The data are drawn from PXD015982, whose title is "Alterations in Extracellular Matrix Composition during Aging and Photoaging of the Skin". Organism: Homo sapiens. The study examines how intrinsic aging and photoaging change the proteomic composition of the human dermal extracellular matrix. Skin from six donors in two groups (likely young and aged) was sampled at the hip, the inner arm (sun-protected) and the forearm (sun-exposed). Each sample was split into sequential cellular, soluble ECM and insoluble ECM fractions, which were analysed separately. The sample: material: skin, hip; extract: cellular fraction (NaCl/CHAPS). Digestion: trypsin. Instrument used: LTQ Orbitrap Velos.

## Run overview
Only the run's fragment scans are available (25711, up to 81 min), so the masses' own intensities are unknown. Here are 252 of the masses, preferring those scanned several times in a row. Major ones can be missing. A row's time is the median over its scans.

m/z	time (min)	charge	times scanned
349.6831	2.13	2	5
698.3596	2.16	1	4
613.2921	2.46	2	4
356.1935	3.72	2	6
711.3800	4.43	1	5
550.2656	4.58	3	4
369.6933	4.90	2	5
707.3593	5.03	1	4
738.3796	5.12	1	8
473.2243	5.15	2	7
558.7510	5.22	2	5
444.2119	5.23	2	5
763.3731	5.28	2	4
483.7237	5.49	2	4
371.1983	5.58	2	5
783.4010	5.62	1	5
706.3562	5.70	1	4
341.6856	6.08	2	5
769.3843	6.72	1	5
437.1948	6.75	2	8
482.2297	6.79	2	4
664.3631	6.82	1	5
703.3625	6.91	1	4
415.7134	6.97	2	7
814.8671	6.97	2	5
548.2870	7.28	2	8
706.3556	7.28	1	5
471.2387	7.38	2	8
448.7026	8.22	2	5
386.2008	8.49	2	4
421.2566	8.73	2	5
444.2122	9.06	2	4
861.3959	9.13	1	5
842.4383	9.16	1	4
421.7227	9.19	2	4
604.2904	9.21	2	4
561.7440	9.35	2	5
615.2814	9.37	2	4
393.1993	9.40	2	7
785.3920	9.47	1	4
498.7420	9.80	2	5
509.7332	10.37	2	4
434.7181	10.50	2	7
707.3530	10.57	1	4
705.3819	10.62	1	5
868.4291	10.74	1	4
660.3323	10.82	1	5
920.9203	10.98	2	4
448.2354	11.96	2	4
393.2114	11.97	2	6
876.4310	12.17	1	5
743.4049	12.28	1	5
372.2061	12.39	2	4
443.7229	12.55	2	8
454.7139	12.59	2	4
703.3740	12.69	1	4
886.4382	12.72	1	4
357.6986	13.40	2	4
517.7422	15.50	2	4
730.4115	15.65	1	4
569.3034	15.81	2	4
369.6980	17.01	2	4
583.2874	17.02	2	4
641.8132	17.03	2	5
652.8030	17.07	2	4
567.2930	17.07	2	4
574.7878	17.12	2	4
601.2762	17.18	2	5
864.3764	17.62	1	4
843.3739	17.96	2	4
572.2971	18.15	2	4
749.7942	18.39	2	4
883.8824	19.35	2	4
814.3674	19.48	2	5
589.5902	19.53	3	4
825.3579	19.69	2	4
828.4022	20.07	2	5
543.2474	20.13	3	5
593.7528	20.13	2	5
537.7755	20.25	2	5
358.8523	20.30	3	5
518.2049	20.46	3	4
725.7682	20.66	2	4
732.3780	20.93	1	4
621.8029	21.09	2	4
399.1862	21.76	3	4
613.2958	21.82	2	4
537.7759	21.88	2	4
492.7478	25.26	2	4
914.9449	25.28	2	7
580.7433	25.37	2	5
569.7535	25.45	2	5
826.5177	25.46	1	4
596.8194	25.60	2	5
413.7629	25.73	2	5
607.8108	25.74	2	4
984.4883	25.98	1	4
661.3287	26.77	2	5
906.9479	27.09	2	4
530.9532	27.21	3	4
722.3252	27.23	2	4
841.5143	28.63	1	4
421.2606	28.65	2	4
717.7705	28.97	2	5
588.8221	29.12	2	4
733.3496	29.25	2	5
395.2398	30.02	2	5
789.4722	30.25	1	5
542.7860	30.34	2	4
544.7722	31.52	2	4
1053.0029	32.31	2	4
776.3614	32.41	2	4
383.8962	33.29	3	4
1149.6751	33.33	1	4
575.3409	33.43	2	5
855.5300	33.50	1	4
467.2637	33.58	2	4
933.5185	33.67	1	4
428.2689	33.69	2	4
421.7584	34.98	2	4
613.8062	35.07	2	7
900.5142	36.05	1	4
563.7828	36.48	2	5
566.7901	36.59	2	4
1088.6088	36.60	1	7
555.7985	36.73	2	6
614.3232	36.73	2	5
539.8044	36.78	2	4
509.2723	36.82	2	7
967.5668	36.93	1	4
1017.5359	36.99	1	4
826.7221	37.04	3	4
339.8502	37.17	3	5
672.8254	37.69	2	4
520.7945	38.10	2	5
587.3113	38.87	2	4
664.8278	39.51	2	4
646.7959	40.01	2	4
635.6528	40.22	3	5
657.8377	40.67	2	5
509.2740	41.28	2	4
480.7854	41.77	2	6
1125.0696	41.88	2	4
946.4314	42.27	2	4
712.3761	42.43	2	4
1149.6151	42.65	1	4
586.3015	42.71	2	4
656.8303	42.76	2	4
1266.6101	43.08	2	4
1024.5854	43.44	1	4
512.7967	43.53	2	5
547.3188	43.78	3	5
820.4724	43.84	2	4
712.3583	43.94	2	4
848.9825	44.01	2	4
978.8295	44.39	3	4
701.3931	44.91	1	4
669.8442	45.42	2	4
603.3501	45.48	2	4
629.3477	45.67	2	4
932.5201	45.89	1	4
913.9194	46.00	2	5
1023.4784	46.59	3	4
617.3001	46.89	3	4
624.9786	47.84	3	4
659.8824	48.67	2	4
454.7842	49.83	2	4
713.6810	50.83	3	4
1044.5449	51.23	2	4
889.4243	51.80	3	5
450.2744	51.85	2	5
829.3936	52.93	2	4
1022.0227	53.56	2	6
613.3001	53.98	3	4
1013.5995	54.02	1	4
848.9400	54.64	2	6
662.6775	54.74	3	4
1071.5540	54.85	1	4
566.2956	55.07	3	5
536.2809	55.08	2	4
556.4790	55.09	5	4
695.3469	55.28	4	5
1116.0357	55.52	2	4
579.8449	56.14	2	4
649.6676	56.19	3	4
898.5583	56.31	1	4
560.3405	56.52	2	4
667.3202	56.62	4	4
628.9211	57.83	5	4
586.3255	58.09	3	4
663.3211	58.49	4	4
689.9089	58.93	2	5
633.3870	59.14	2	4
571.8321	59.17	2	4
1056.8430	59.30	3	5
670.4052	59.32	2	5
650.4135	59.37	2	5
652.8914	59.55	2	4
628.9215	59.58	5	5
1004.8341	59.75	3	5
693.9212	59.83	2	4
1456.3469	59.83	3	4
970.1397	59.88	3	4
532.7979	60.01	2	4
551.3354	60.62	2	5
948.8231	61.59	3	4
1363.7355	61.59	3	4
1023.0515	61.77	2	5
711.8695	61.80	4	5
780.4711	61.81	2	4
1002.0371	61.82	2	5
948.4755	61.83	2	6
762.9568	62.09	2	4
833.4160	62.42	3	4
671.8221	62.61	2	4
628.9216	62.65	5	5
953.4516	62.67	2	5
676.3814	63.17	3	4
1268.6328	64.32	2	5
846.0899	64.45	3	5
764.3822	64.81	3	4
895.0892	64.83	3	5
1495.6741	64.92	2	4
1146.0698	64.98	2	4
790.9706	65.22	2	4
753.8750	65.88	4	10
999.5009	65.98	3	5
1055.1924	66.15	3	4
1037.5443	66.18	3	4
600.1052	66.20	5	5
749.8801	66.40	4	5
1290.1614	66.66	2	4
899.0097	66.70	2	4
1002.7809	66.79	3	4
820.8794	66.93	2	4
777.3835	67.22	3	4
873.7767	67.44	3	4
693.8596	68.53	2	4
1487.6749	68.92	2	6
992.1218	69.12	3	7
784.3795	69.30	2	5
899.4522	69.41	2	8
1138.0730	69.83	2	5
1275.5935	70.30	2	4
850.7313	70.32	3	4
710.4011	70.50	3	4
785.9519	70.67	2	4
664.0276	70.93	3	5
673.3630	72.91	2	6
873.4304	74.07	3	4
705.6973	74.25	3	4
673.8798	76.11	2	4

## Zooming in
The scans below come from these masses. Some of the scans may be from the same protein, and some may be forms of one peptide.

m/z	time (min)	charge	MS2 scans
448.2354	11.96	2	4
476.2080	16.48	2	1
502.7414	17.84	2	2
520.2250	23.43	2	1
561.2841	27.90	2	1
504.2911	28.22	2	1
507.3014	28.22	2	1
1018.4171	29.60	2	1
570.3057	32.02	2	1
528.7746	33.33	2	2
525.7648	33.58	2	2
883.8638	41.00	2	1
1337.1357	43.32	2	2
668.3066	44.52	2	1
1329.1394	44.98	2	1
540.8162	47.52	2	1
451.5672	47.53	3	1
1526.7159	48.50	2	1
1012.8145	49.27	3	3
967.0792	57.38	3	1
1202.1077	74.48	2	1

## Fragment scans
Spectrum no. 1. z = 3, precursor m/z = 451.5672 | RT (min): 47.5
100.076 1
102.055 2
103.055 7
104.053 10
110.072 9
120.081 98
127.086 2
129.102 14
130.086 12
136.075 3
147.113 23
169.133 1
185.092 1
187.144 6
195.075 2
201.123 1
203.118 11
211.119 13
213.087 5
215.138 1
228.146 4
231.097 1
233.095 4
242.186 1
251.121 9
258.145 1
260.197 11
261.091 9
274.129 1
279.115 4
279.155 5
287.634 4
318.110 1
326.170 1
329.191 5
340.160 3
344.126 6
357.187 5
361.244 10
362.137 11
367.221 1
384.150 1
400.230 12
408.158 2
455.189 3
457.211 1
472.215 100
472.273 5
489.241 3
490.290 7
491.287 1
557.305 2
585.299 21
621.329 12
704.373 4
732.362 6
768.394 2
Peak annotations:
- imm(E), 102.055
- imm(M), 104.053
- imm(F), 120.081
- y1-18, 129.102
- y1-17, 130.086
- y1, 147.113
- TL-28 internal, 187.144
- b2-17, 211.119
- ET-18 internal, 213.087
- TL internal, 215.138
- b2, 228.146
- ET internal, 231.097
- ME-28 internal, 233.095
- y2-18, 242.186
- FM-28 internal, 251.121
- y2, 260.197
- ME internal, 261.091
- FM internal, 279.115
- a3, 329.191
- b3-17, 340.160
- MET-18 internal, 344.126
- b3, 357.187
- y3, 361.244
- MET internal, 362.137
- FME internal, 408.158
- b4-17, 455.189
- b4, 472.215
- y4-18, 472.273
- y4, 490.290
- a5, 557.305
- b5, 585.299
- y5, 621.329
- a6, 704.373
- b6, 732.362
- y6, 768.394
Match: AREDIFMETLK
Estimated probability: 99%
Protein: Zinc-alpha-2-glycoprotein (AZGP1, P25311)

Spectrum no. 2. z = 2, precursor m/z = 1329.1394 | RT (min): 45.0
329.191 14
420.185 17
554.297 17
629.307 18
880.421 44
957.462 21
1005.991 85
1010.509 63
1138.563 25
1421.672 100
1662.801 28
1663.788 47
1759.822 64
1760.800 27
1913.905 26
Peak annotations:
- y3, 329.191
- y6, 554.297
- b7-18, 629.307
- y20^2, 880.421
- y22^2, 957.462
- y23^2, 1005.991
- y12, 1010.509
- y13, 1138.563
- y16, 1421.672
- y19, 1662.801
- y20, 1759.822
- y22, 1913.905
Match: GFSGLQGPPGPPGSPGEQGPSGASGPAGPR
Estimated probability: 90%
Protein: Collagen alpha-1(I) chain (COL1A1, P02452)

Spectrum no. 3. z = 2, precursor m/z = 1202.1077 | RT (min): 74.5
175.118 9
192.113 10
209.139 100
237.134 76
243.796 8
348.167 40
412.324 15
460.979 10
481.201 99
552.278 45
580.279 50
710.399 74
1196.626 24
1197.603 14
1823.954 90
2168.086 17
Peak annotations:
- y1, 175.118
- a2, 209.139
- b2, 237.134
- b3-18, 348.167
- b4, 481.201
- a5, 552.278
- b5, 580.279
- y5, 710.399
- y10, 1196.626
- y16, 1823.954
Match: HVEDVPAFQALGSLNDLQFFR
Estimated probability: 90%
Protein: Zinc-alpha-2-glycoprotein (AZGP1, P25311)

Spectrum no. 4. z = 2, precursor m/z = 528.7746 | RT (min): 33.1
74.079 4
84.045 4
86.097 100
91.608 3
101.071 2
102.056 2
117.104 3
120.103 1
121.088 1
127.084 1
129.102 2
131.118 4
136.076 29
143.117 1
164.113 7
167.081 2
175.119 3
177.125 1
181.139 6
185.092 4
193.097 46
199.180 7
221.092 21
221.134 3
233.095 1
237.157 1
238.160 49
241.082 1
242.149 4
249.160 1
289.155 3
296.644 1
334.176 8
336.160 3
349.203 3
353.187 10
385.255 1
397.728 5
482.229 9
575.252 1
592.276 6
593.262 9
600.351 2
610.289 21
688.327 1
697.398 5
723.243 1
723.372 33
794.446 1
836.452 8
Peak annotations:
- imm(E-18), 84.045
- imm(L/I), 86.097
- imm(Q), 101.071
- imm(E), 102.056
- imm(Y), 136.076
- y1-17, 164.113
- y1, 181.139
- a2, 193.097
- b2, 221.092
- y2-17, 221.134
- y2, 238.160
- LQ internal, 242.149
- y5-18^2, 296.644
- b3, 334.176
- y3-17, 336.160
- y3, 353.187
- y4, 482.229
- y5-18, 592.276
- y5-17, 593.262
- y5, 610.289
- y6, 723.372
- y7, 836.452
Match: GYILQEDGR[Label:13C(6)]
Estimated probability: 99%
Protein: Fibrillin-1 (FBN1, P35555)

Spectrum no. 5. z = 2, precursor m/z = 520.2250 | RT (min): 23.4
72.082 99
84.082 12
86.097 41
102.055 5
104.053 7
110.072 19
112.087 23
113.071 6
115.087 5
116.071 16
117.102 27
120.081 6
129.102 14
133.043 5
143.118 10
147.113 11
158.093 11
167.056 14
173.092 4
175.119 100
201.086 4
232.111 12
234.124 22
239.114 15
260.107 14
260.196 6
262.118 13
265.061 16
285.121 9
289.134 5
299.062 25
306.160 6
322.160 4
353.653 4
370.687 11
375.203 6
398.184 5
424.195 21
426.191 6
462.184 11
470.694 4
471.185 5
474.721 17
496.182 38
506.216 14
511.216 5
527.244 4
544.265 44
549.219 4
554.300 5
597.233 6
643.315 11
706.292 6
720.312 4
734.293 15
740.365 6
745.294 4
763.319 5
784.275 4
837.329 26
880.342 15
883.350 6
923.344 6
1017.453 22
Peak annotations:
- imm(V), 72.082
- imm(M), 104.053
- imm(H), 110.072
- imm(R-17), 112.087
- imm(C(cam)), 133.043
- y1-17, 158.093
- y1, 175.119
- a2, 232.111
- TH internal, 239.114
- b2, 260.107
- y2-17, 289.134
- y2, 306.160
- y3-17, 426.191
- y7-17^2, 462.184
- y7^2, 470.694
- b4, 496.182
- parent-18^2, 511.216
- y4-17, 527.244
- y4, 544.265
- b5, 597.233
- a6, 706.292
- b6, 734.293
- y6-17, 763.319
- y7-17, 923.344
Match: VC[Carbamidomethyl]VDTHMR, carrying a sodium ion in place of a proton (+21.982 Da) at an undetermined site
Estimated probability: 90%
Protein: Fibrillin-1 (FBN1, P35555) (or a close relative)

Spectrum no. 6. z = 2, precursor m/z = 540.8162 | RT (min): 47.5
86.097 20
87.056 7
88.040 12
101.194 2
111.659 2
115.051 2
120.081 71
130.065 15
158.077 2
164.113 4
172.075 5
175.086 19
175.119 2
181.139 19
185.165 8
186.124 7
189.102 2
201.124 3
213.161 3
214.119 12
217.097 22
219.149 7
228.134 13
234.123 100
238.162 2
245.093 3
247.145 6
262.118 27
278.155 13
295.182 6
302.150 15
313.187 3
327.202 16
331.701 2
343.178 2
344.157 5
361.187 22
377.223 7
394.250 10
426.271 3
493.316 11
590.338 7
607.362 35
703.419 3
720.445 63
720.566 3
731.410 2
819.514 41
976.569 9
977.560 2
Peak annotations:
- imm(L/I), 86.097
- a1, 87.056
- imm(F), 120.081
- y1-17, 164.113
- y1, 181.139
- VI-28 internal, 185.165
- NV-28 internal, 186.124
- VI internal, 213.161
- NV internal, 214.119
- FV-28 internal, 219.149
- IN internal, 228.134
- a2, 234.123
- b2-17, 245.093
- FV internal, 247.145
- b2, 262.118
- y2-17, 278.155
- y2, 295.182
- NVV internal, 313.187
- VIN internal, 327.202
- b3-18, 343.178
- b3-17, 344.157
- b3, 361.187
- y3-17, 377.223
- y3, 394.250
- VINV internal, 426.271
- y4, 493.316
- y5-17, 590.338
- y5, 607.362
- y6-17, 703.419
- y6, 720.445
- y7, 819.514
Match: NFVINVVNR[Label:13C(6)]
Estimated probability: 99%
Protein: Collagen alpha-2(VI) chain (COL6A2, P12110)

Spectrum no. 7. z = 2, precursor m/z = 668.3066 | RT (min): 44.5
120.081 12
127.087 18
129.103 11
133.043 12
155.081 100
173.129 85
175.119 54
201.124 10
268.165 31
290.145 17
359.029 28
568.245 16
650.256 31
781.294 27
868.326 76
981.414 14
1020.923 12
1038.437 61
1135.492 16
Peak annotations:
- PG-28 internal, 127.087
- imm(C(cam)), 133.043
- PG internal, 155.081
- a2, 173.129
- y1, 175.119
- b2, 201.124
- LPG internal, 268.165
- y2, 290.145
- y10^2, 568.245
- y5, 650.256
- y6, 781.294
- y7, 868.326
- y8, 981.414
- y9, 1038.437
- y10, 1135.492
Match: SLPGLSMC[Carbamidomethyl]AEDR
Estimated probability: 99%
Protein: Ceruloplasmin (CP, P00450)

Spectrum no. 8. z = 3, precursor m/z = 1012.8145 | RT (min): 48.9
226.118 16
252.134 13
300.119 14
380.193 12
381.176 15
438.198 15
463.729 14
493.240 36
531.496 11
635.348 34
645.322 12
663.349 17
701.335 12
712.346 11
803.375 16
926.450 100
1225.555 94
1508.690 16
Peak annotations:
- PQ internal, 226.118
- GPP internal, 252.134
- GEP[Oxidation] internal, 300.119
- PGPQ internal, 380.193
- PPGE internal, 381.176
- y10^2, 463.729
- P[Oxidation]GPPGA internal, 493.240
- a8, 635.348
- b8, 663.349
- y7, 701.335
- y17^2, 803.375
- y10, 926.450
- y13, 1225.555
- y16, 1508.690
Match: GLP[Oxidation]GPPGAPGPQGFQGPPGEP[Oxidation]GEPGASGPMGPR
Estimated probability: 15%
Alternative assignments: GLPGPP[Oxidation]GAPGPQGFQGPPGEP[Oxidation]GEPGASGPMGPR (15%)
Same sequence; the site is what is uncertain.
Protein: Collagen alpha-1(I) chain (COL1A1, P02452), if the peptide is right

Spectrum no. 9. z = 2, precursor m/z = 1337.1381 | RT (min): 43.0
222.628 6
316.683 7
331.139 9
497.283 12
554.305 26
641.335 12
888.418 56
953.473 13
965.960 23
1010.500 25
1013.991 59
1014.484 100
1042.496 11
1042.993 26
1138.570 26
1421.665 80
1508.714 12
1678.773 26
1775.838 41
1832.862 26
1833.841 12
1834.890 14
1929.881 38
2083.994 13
Peak annotations:
- b4-18, 331.139
- y5, 497.283
- y6, 554.305
- y7, 641.335
- y20^2, 888.418
- y11, 953.473
- y12, 1010.500
- y23^2, 1013.991
- y23^2+i, 1014.484
- y24^2, 1042.496
- y24^2+i, 1042.993
- y13, 1138.570
- y16, 1421.665
- y17, 1508.714
- y19, 1678.773
- y20, 1775.838
- y21, 1832.862
- y22, 1929.881
- y24, 2083.994
Match: GFSGLQGPPGPP[Oxidation]GSPGEQGPSGASGPAGPR
Estimated probability: 40%
Protein: Collagen alpha-1(I) chain (COL1A1, P02452), if the peptide is right

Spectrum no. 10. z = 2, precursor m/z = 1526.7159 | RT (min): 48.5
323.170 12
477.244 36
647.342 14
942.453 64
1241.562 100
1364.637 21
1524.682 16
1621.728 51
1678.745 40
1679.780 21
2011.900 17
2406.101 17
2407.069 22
Peak annotations:
- PPGA internal, 323.170
- PGPPGA internal, 477.244
- b8, 647.342
- y10, 942.453
- y13, 1241.562
- y29^2, 1364.637
- y16, 1524.682
- y17, 1621.728
- y18, 1678.745
- y25, 2406.101
Match: GLPGPPGAP[Oxidation]GPQGFQGPPGEP[Oxidation]GEP[Oxidation]GASGPMGPR
Estimated probability: 30%
Protein: Collagen alpha-1(I) chain (COL1A1, P02452), if the peptide is right

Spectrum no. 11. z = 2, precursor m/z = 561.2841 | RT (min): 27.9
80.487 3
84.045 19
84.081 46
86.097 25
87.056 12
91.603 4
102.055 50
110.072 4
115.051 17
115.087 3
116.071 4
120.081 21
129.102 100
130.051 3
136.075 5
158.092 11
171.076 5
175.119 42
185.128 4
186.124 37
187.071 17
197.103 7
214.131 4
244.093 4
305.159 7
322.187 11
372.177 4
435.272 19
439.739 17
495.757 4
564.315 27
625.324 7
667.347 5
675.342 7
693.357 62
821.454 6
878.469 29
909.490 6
Peak annotations:
- imm(E-18), 84.045
- imm(K-17), 84.081
- imm(L/I), 86.097
- a2, 87.056
- imm(E), 102.055
- b2, 115.051
- imm(F), 120.081
- y1-17, 158.092
- y1, 175.119
- GK internal, 186.124
- GE internal, 187.071
- b3, 244.093
- y2-17, 305.159
- y2, 322.187
- EEL internal, 372.177
- y3, 435.272
- y7^2, 439.739
- y4, 564.315
- y5-18, 675.342
- y5, 693.357
- y6, 821.454
- y7, 878.469
Match: GGEGKEELFR
Estimated probability: 99%
Protein: Alcohol dehydrogenase 1 (ADH1, P00330, Saccharomyces cerevisiae), a common contaminant

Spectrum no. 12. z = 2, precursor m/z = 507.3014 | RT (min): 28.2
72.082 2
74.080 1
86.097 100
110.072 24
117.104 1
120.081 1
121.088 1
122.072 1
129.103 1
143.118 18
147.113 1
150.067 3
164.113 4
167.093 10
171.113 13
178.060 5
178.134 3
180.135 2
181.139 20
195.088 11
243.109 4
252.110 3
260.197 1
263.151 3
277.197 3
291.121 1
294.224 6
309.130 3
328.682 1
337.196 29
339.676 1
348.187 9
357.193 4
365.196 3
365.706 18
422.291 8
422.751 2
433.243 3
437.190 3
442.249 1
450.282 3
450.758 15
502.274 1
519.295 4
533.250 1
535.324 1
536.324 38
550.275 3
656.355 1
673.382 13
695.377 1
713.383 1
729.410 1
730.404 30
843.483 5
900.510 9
Peak annotations:
- imm(L/I), 86.097
- imm(H), 110.072
- a2, 143.118
- y1-17, 164.113
- GH-28 internal, 167.093
- b2, 171.113
- y1, 181.139
- GH internal, 195.088
- NQ internal, 243.109
- HN internal, 252.110
- y2-17, 277.197
- y2, 294.224
- GHN internal, 309.130
- y5-17^2, 328.682
- y5^2, 337.196
- y6-17^2, 357.193
- y6^2, 365.706
- GHNQ internal, 437.190
- y8-17^2, 442.249
- y8^2, 450.758
- y4-17, 519.295
- y4, 536.324
- y5-17, 656.355
- y5, 673.382
- y6-17, 713.383
- y6, 730.404
- y7, 843.483
- y8, 900.510
Match: LGLGHNQIR[Label:13C(6)]
Estimated probability: 99%
Protein: Biglycan (BGN, P21810)

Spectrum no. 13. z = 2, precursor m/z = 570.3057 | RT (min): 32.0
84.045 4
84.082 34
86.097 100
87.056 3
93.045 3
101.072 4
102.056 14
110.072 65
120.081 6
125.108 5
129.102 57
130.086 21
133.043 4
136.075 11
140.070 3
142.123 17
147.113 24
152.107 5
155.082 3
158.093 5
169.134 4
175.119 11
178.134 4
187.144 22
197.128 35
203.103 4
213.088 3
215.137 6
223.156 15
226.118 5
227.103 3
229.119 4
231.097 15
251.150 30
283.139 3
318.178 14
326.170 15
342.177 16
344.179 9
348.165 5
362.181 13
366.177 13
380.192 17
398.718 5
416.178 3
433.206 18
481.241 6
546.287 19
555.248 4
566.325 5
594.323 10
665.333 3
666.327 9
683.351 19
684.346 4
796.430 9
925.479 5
Peak annotations:
- imm(E-18), 84.045
- imm(K-17), 84.082
- imm(L/I), 86.097
- imm(N), 87.056
- imm(E), 102.056
- imm(H), 110.072
- y1-18, 129.102
- y1-17, 130.086
- y1, 147.113
- a2, 187.144
- b2-18, 197.128
- TE-28 internal, 203.103
- TE-18 internal, 213.088
- b2, 215.137
- LH-28 internal, 223.156
- LD internal, 229.119
- TE internal, 231.097
- LH internal, 251.150
- y3, 318.178
- b3-18, 326.170
- y6^2, 342.177
- b3, 344.179
- ELH-18 internal, 362.181
- HLD internal, 366.177
- ELH internal, 380.192
- y7^2, 398.718
- y4-17, 416.178
- y4, 433.206
- TELH internal, 481.241
- y5, 546.287
- a5, 566.325
- b5, 594.323
- y6-18, 665.333
- y6-17, 666.327
- y6, 683.351
- y7, 796.430
- y8, 925.479
Match: LTELHLDGNK
Estimated probability: 99%
Protein: Decorin (DCN, P07585)

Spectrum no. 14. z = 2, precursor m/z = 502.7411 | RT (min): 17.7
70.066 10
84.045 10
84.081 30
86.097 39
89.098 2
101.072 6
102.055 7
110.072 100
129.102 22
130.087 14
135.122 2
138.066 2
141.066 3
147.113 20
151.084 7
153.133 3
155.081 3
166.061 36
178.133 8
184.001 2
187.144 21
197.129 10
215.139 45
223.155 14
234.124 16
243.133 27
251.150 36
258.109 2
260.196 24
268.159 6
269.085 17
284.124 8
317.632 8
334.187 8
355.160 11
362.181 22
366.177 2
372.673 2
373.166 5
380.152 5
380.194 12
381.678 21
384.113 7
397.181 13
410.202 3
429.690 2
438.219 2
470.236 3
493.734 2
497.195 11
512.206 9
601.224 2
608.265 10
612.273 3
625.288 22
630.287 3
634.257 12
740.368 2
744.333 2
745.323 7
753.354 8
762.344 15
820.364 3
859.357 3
Peak annotations:
- imm(E-18), 84.045
- imm(K-17), 84.081
- imm(L/I), 86.097
- a1, 102.055
- imm(H), 110.072
- y1-18, 129.102
- y1-17, 130.087
- y1, 147.113
- a2, 215.139
- LH-28 internal, 223.155
- b2, 243.133
- LH internal, 251.150
- b3-18, 362.181
- b6^2, 372.673
- y6-17^2, 373.166
- b3, 380.194
- y6^2, 381.678
- b7^2, 429.690
- y7^2, 438.219
- parent-18^2, 493.734
- y4, 512.206
- y5-17, 608.265
- b5-18, 612.273
- y5, 625.288
- b5, 630.287
- b6, 744.333
- y6-17, 745.323
- y6, 762.344
Match: ELHLDNNK with a sodium ion in place of a proton (+21.982 Da) (unlocalised)
Estimated probability: 90%
Protein: Decorin (DCN, P07585) (or a close relative)

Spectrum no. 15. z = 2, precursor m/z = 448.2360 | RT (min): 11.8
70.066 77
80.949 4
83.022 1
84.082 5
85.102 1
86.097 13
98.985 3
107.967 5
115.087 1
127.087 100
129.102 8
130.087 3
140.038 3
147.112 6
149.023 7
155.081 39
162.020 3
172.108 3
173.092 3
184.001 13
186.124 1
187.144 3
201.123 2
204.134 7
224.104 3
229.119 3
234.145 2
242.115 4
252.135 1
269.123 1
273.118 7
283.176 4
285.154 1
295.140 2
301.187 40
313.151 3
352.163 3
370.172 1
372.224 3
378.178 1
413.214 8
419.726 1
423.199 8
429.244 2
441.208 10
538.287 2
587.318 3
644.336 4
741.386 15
Peak annotations:
- imm(P), 70.066
- imm(K-17), 84.082
- a2, 127.087
- y1-18, 129.102
- y1-17, 130.087
- y1, 147.112
- b2, 155.081
- y2-18, 186.124
- y2, 204.134
- PGS-18 internal, 224.104
- PGS internal, 242.115
- b3, 252.135
- GSAG internal, 273.118
- y3-18, 283.176
- y7-18^2, 285.154
- y3, 301.187
- PGSA internal, 313.151
- PGSAG internal, 370.172
- y4, 372.224
- b5-18, 378.178
- y10^2, 419.726
- y5, 429.244
- PGSAGA internal, 441.208
- y7, 587.318
- y8, 644.336
- y9, 741.386
Match: GPPGSAGAPGK
Estimated probability: 99%
Protein: Collagen alpha-1(I) chain (COL1A1, P02452)

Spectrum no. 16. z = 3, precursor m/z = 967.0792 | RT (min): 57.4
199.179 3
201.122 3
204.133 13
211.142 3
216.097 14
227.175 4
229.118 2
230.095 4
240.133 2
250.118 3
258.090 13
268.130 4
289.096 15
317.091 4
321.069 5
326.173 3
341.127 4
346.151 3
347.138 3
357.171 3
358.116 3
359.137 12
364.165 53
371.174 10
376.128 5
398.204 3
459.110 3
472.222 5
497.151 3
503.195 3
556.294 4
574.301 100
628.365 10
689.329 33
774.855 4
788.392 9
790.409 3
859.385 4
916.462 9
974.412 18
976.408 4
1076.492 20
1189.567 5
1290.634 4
Peak annotations:
- SL internal, 201.122
- y2, 204.133
- PI internal, 211.142
- b2, 216.097
- PC[Carbamidomethyl]-28 internal, 230.095
- PC[Carbamidomethyl] internal, 258.090
- QC[Carbamidomethyl] internal, 289.096
- C[Carbamidomethyl]C[Carbamidomethyl] internal, 321.069
- DPI internal, 326.173
- PC[Carbamidomethyl]T-18 internal, 341.127
- y3-18, 346.151
- y3-17, 347.138
- b3-18, 358.116
- PC[Carbamidomethyl]T internal, 359.137
- y3, 364.165
- PIC[Carbamidomethyl] internal, 371.174
- b3, 376.128
- PC[Carbamidomethyl]TL internal, 472.222
- C[Carbamidomethyl]QVD internal, 503.195
- y5, 574.301
- y6, 689.329
- y7, 788.392
- y8, 916.462
- y9, 1076.492
- y10, 1189.567
- y11, 1290.634
Match: SQC[Carbamidomethyl]C[Carbamidomethyl]SSLGAAWGSPC[Carbamidomethyl]TLC[Carbamidomethyl]QVDPIC[Carbamidomethyl]GK
Estimated probability: 90%
Protein: Fibrillin-1 (FBN1, P35555)

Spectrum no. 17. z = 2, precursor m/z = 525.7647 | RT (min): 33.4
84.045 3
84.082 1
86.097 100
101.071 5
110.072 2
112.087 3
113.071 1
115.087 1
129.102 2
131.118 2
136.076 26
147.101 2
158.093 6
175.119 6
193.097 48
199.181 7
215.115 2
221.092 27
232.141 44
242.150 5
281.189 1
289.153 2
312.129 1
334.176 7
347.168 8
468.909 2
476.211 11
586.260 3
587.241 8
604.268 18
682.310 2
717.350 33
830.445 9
Compared with scan 4, the neutral mass is about 6.02 Da lighter. Recurring here: that scan's b2 and b3. Shifted by that mass: scan 4's y1 to 175.119, y2 to 232.141, y3 to 347.168, y4 to 476.211, y5 to 604.268.
Peak annotations:
- imm(E-18), 84.045
- imm(L/I), 86.097
- imm(Q), 101.071
- imm(R-17), 112.087
- imm(Y), 136.076
- y1-17, 158.093
- y1, 175.119
- a2, 193.097
- y2-17, 215.115
- b2, 221.092
- y2, 232.141
- LQ internal, 242.150
- b3, 334.176
- y3, 347.168
- y4, 476.211
- y5-18, 586.260
- y5-17, 587.241
- y5, 604.268
- y6, 717.350
- y7, 830.445
Match: GYILQEDGR
Estimated probability: 99%
Protein: Fibrillin-1 (FBN1, P35555)

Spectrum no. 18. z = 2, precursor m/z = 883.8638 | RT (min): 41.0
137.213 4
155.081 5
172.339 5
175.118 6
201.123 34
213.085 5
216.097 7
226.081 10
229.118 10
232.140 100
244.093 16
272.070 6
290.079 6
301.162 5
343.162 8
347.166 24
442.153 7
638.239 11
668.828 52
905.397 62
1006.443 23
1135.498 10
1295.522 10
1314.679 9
Peak annotations:
- PG internal, 155.081
- y1, 175.118
- a2, 201.123
- NE-28 internal, 216.097
- NE-18 internal, 226.081
- b2, 229.118
- y2, 232.140
- NE internal, 244.093
- EC[Carbamidomethyl]-18 internal, 272.070
- EC[Carbamidomethyl] internal, 290.079
- b3, 343.162
- y3, 347.166
- y5, 638.239
- y8, 905.397
- y9, 1006.443
- y10, 1135.498
- y11, 1295.522
Match: DINEC[Carbamidomethyl]ETPGIC[Carbamidomethyl]MN[Deamidated]GR
Estimated probability: 99%
Protein: Fibrillin-1 (FBN1, P35555)

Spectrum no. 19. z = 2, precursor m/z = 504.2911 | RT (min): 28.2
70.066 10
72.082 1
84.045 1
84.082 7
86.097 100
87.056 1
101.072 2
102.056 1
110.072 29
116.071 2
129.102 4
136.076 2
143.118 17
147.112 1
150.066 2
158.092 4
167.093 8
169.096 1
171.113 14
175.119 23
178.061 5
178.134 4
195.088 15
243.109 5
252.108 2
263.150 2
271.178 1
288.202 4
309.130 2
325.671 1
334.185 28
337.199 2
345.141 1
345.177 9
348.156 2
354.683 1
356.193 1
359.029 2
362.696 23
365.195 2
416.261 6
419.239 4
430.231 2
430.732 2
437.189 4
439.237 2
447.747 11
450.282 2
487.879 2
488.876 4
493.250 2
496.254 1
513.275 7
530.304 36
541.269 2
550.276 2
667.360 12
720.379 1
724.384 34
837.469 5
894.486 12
Compared with scan 12, the neutral mass is about 6.02 Da lighter. Shared peaks include scan 12's b2. Shifted by that mass, divided by the ion's charge: that scan's y1 to 175.119, y2 to 288.202, y4 to 530.304, y5 to 667.360, y5^2 to 334.185.
Peak annotations:
- imm(Q-17), 84.045
- imm(L/I), 86.097
- imm(N), 87.056
- imm(Q), 101.072
- imm(H), 110.072
- a2, 143.118
- y1-17, 158.092
- GH-28 internal, 167.093
- b2, 171.113
- y1, 175.119
- GH internal, 195.088
- NQ internal, 243.109
- HN internal, 252.108
- y2-17, 271.178
- y2, 288.202
- GHN internal, 309.130
- y5-17^2, 325.671
- y5^2, 334.185
- NQI internal, 356.193
- y6^2, 362.696
- GLGH internal, 365.195
- y3, 416.261
- y7^2, 419.239
- GHNQ internal, 437.189
- y8-17^2, 439.237
- y8^2, 447.747
- HNQI internal, 493.250
- y4-17, 513.275
- y4, 530.304
- y5, 667.360
- b7, 720.379
- y6, 724.384
- y7, 837.469
- y8, 894.486
Match: LGLGHNQIR
Estimated probability: 99%
Protein: Biglycan (BGN, P21810)

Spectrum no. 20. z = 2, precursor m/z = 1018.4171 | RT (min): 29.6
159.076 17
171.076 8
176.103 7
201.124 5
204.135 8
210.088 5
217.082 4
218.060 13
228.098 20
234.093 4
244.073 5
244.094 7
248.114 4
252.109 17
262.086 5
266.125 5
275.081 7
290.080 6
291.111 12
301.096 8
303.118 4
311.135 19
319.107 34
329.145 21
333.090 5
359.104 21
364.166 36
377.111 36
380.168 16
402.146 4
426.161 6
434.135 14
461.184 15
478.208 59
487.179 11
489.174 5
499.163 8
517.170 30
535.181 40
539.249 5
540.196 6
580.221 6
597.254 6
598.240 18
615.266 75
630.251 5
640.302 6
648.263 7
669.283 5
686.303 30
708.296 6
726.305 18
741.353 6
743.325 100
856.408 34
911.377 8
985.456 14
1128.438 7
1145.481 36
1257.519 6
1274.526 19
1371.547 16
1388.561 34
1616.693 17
Peak annotations:
- b2, 159.076
- y2, 204.135
- TD internal, 217.082
- GC[Carbamidomethyl] internal, 218.060
- C[Carbamidomethyl]T-18 internal, 244.073
- NE internal, 244.094
- HN internal, 252.109
- C[Carbamidomethyl]T internal, 262.086
- GAH internal, 266.125
- NC[Carbamidomethyl] internal, 275.081
- EC[Carbamidomethyl] internal, 290.080
- a3, 291.111
- b3-18, 301.096
- b3, 319.107
- C[Carbamidomethyl]TD-18 internal, 359.104
- y3, 364.166
- C[Carbamidomethyl]TD internal, 377.111
- GAHN internal, 380.168
- b4-18, 402.146
- GC[Carbamidomethyl]TD internal, 434.135
- y4-17, 461.184
- y4, 478.208
- b5-18, 517.170
- b5, 535.181
- y5-17, 598.240
- y5, 615.266
- b6-18, 630.251
- b6, 648.263
- y6-17, 669.283
- y6, 686.303
- y7-17, 726.305
- y7, 743.325
- y8, 856.408
- y9, 985.456
- y10, 1145.481
- y11, 1274.526
- y12-17, 1371.547
- y12, 1388.561
Match: TGC[Carbamidomethyl]TDINEC[Carbamidomethyl]EIGAHNC[Carbamidomethyl]GK
Estimated probability: 99%
Protein: Fibrillin-1 (FBN1, P35555)

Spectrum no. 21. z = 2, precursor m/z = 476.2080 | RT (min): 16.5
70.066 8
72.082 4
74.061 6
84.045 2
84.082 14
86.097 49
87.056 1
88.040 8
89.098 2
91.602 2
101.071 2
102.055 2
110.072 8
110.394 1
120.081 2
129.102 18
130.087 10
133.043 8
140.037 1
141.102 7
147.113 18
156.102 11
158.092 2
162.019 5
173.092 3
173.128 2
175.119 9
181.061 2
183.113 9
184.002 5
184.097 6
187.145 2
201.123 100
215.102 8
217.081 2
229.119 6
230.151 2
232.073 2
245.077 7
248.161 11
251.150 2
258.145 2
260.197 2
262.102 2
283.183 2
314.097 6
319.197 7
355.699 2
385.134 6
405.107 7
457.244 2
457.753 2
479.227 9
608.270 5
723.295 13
Peak annotations:
- imm(T), 74.061
- imm(E-18), 84.045
- imm(K-17), 84.082
- imm(L/I), 86.097
- a1, 88.040
- imm(E), 102.055
- y1-18, 129.102
- y1-17, 130.087
- imm(C(cam)), 133.043
- y1, 147.113
- AT internal, 173.092
- a2, 201.123
- DE-28 internal, 217.081
- b2, 229.119
- y2-18, 230.151
- C[Carbamidomethyl]A internal, 232.073
- DE internal, 245.077
- y2, 248.161
- y3, 319.197
- DEC[Carbamidomethyl] internal, 405.107
- y4, 479.227
- y5, 608.270
- y6, 723.295
Match: DLDEC[Carbamidomethyl]ATK
Estimated probability: 99%
Protein: Fibrillin-1 (FBN1, P35555)

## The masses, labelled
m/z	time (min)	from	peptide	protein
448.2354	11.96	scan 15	GPPGSAGAPGK	COL1A1
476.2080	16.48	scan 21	DLDEC[Carbamidomethyl]ATK	FBN1
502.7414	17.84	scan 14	ELHLDNNK plus a sodium ion in place of a proton (+21.982 Da), site not determined	DCN (or a close relative)
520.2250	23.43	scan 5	VC[Carbamidomethyl]VDTHMR plus a sodium ion in place of a proton (+21.982 Da), site not determined	FBN1 (or a close relative)
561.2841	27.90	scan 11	GGEGKEELFR	ADH1 of Saccharomyces cerevisiae, a contaminant
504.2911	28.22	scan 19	LGLGHNQIR	BGN
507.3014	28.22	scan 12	LGLGHNQIR[Label:13C(6)]	BGN
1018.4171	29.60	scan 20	TGC[Carbamidomethyl]TDINEC[Carbamidomethyl]EIGAHNC[Carbamidomethyl]GK	FBN1
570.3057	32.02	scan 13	LTELHLDGNK	DCN
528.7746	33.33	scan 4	GYILQEDGR[Label:13C(6)]	FBN1
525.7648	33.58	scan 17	GYILQEDGR	FBN1
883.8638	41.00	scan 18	DINEC[Carbamidomethyl]ETPGIC[Carbamidomethyl]MN[Deamidated]GR	FBN1
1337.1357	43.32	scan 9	GFSGLQGPPGPP[Oxidation]GSPGEQGPSGASGPAGPR (only a guess)	COL1A1, if the peptide is right
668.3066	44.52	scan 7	SLPGLSMC[Carbamidomethyl]AEDR	CP
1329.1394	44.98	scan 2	GFSGLQGPPGPPGSPGEQGPSGASGPAGPR	COL1A1
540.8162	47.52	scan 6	NFVINVVNR[Label:13C(6)]	COL6A2
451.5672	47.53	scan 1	AREDIFMETLK	AZGP1
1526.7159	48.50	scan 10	GLPGPPGAP[Oxidation]GPQGFQGPPGEP[Oxidation]GEP[Oxidation]GASGPMGPR (only a guess)	COL1A1, if the peptide is right
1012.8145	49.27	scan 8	GLP[Oxidation]GPPGAPGPQGFQGPPGEP[Oxidation]GEPGASGPMGPR (only a guess)	COL1A1, if the peptide is right
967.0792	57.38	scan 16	SQC[Carbamidomethyl]C[Carbamidomethyl]SSLGAAWGSPC[Carbamidomethyl]TLC[Carbamidomethyl]QVDPIC[Carbamidomethyl]GK	FBN1
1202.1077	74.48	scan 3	HVEDVPAFQALGSLNDLQFFR	AZGP1

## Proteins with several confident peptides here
- Scans 1 and 3: 2 peptides of Zinc-alpha-2-glycoprotein (AZGP1, P25311). These scans cover residues 40-60 and 92-102 of its 298 residues.
- Scans 2 and 15: 2 peptides of Collagen alpha-1(I) chain (COL1A1, P02452). These scans cover residues 1112-1152 of its 1464 residues. Scans 8, 9 and 10 may belong here too.
- Scans 4, 5, 16, 17, 18, 20 and 21: 6 peptides of Fibrillin-1 (FBN1, P35555). These scans cover residues 613-627, 651-658, 873-898, 1318-1335, 2473-2481 and 2485-2492 of its 2871 residues. 1 of the peptides could also come from a close relative.
- Scans 13 and 14: 2 peptides of Decorin (DCN, P07585). These scans cover residues 223-232 and 273-280 of its 359 residues. 1 of the peptides could also come from a close relative.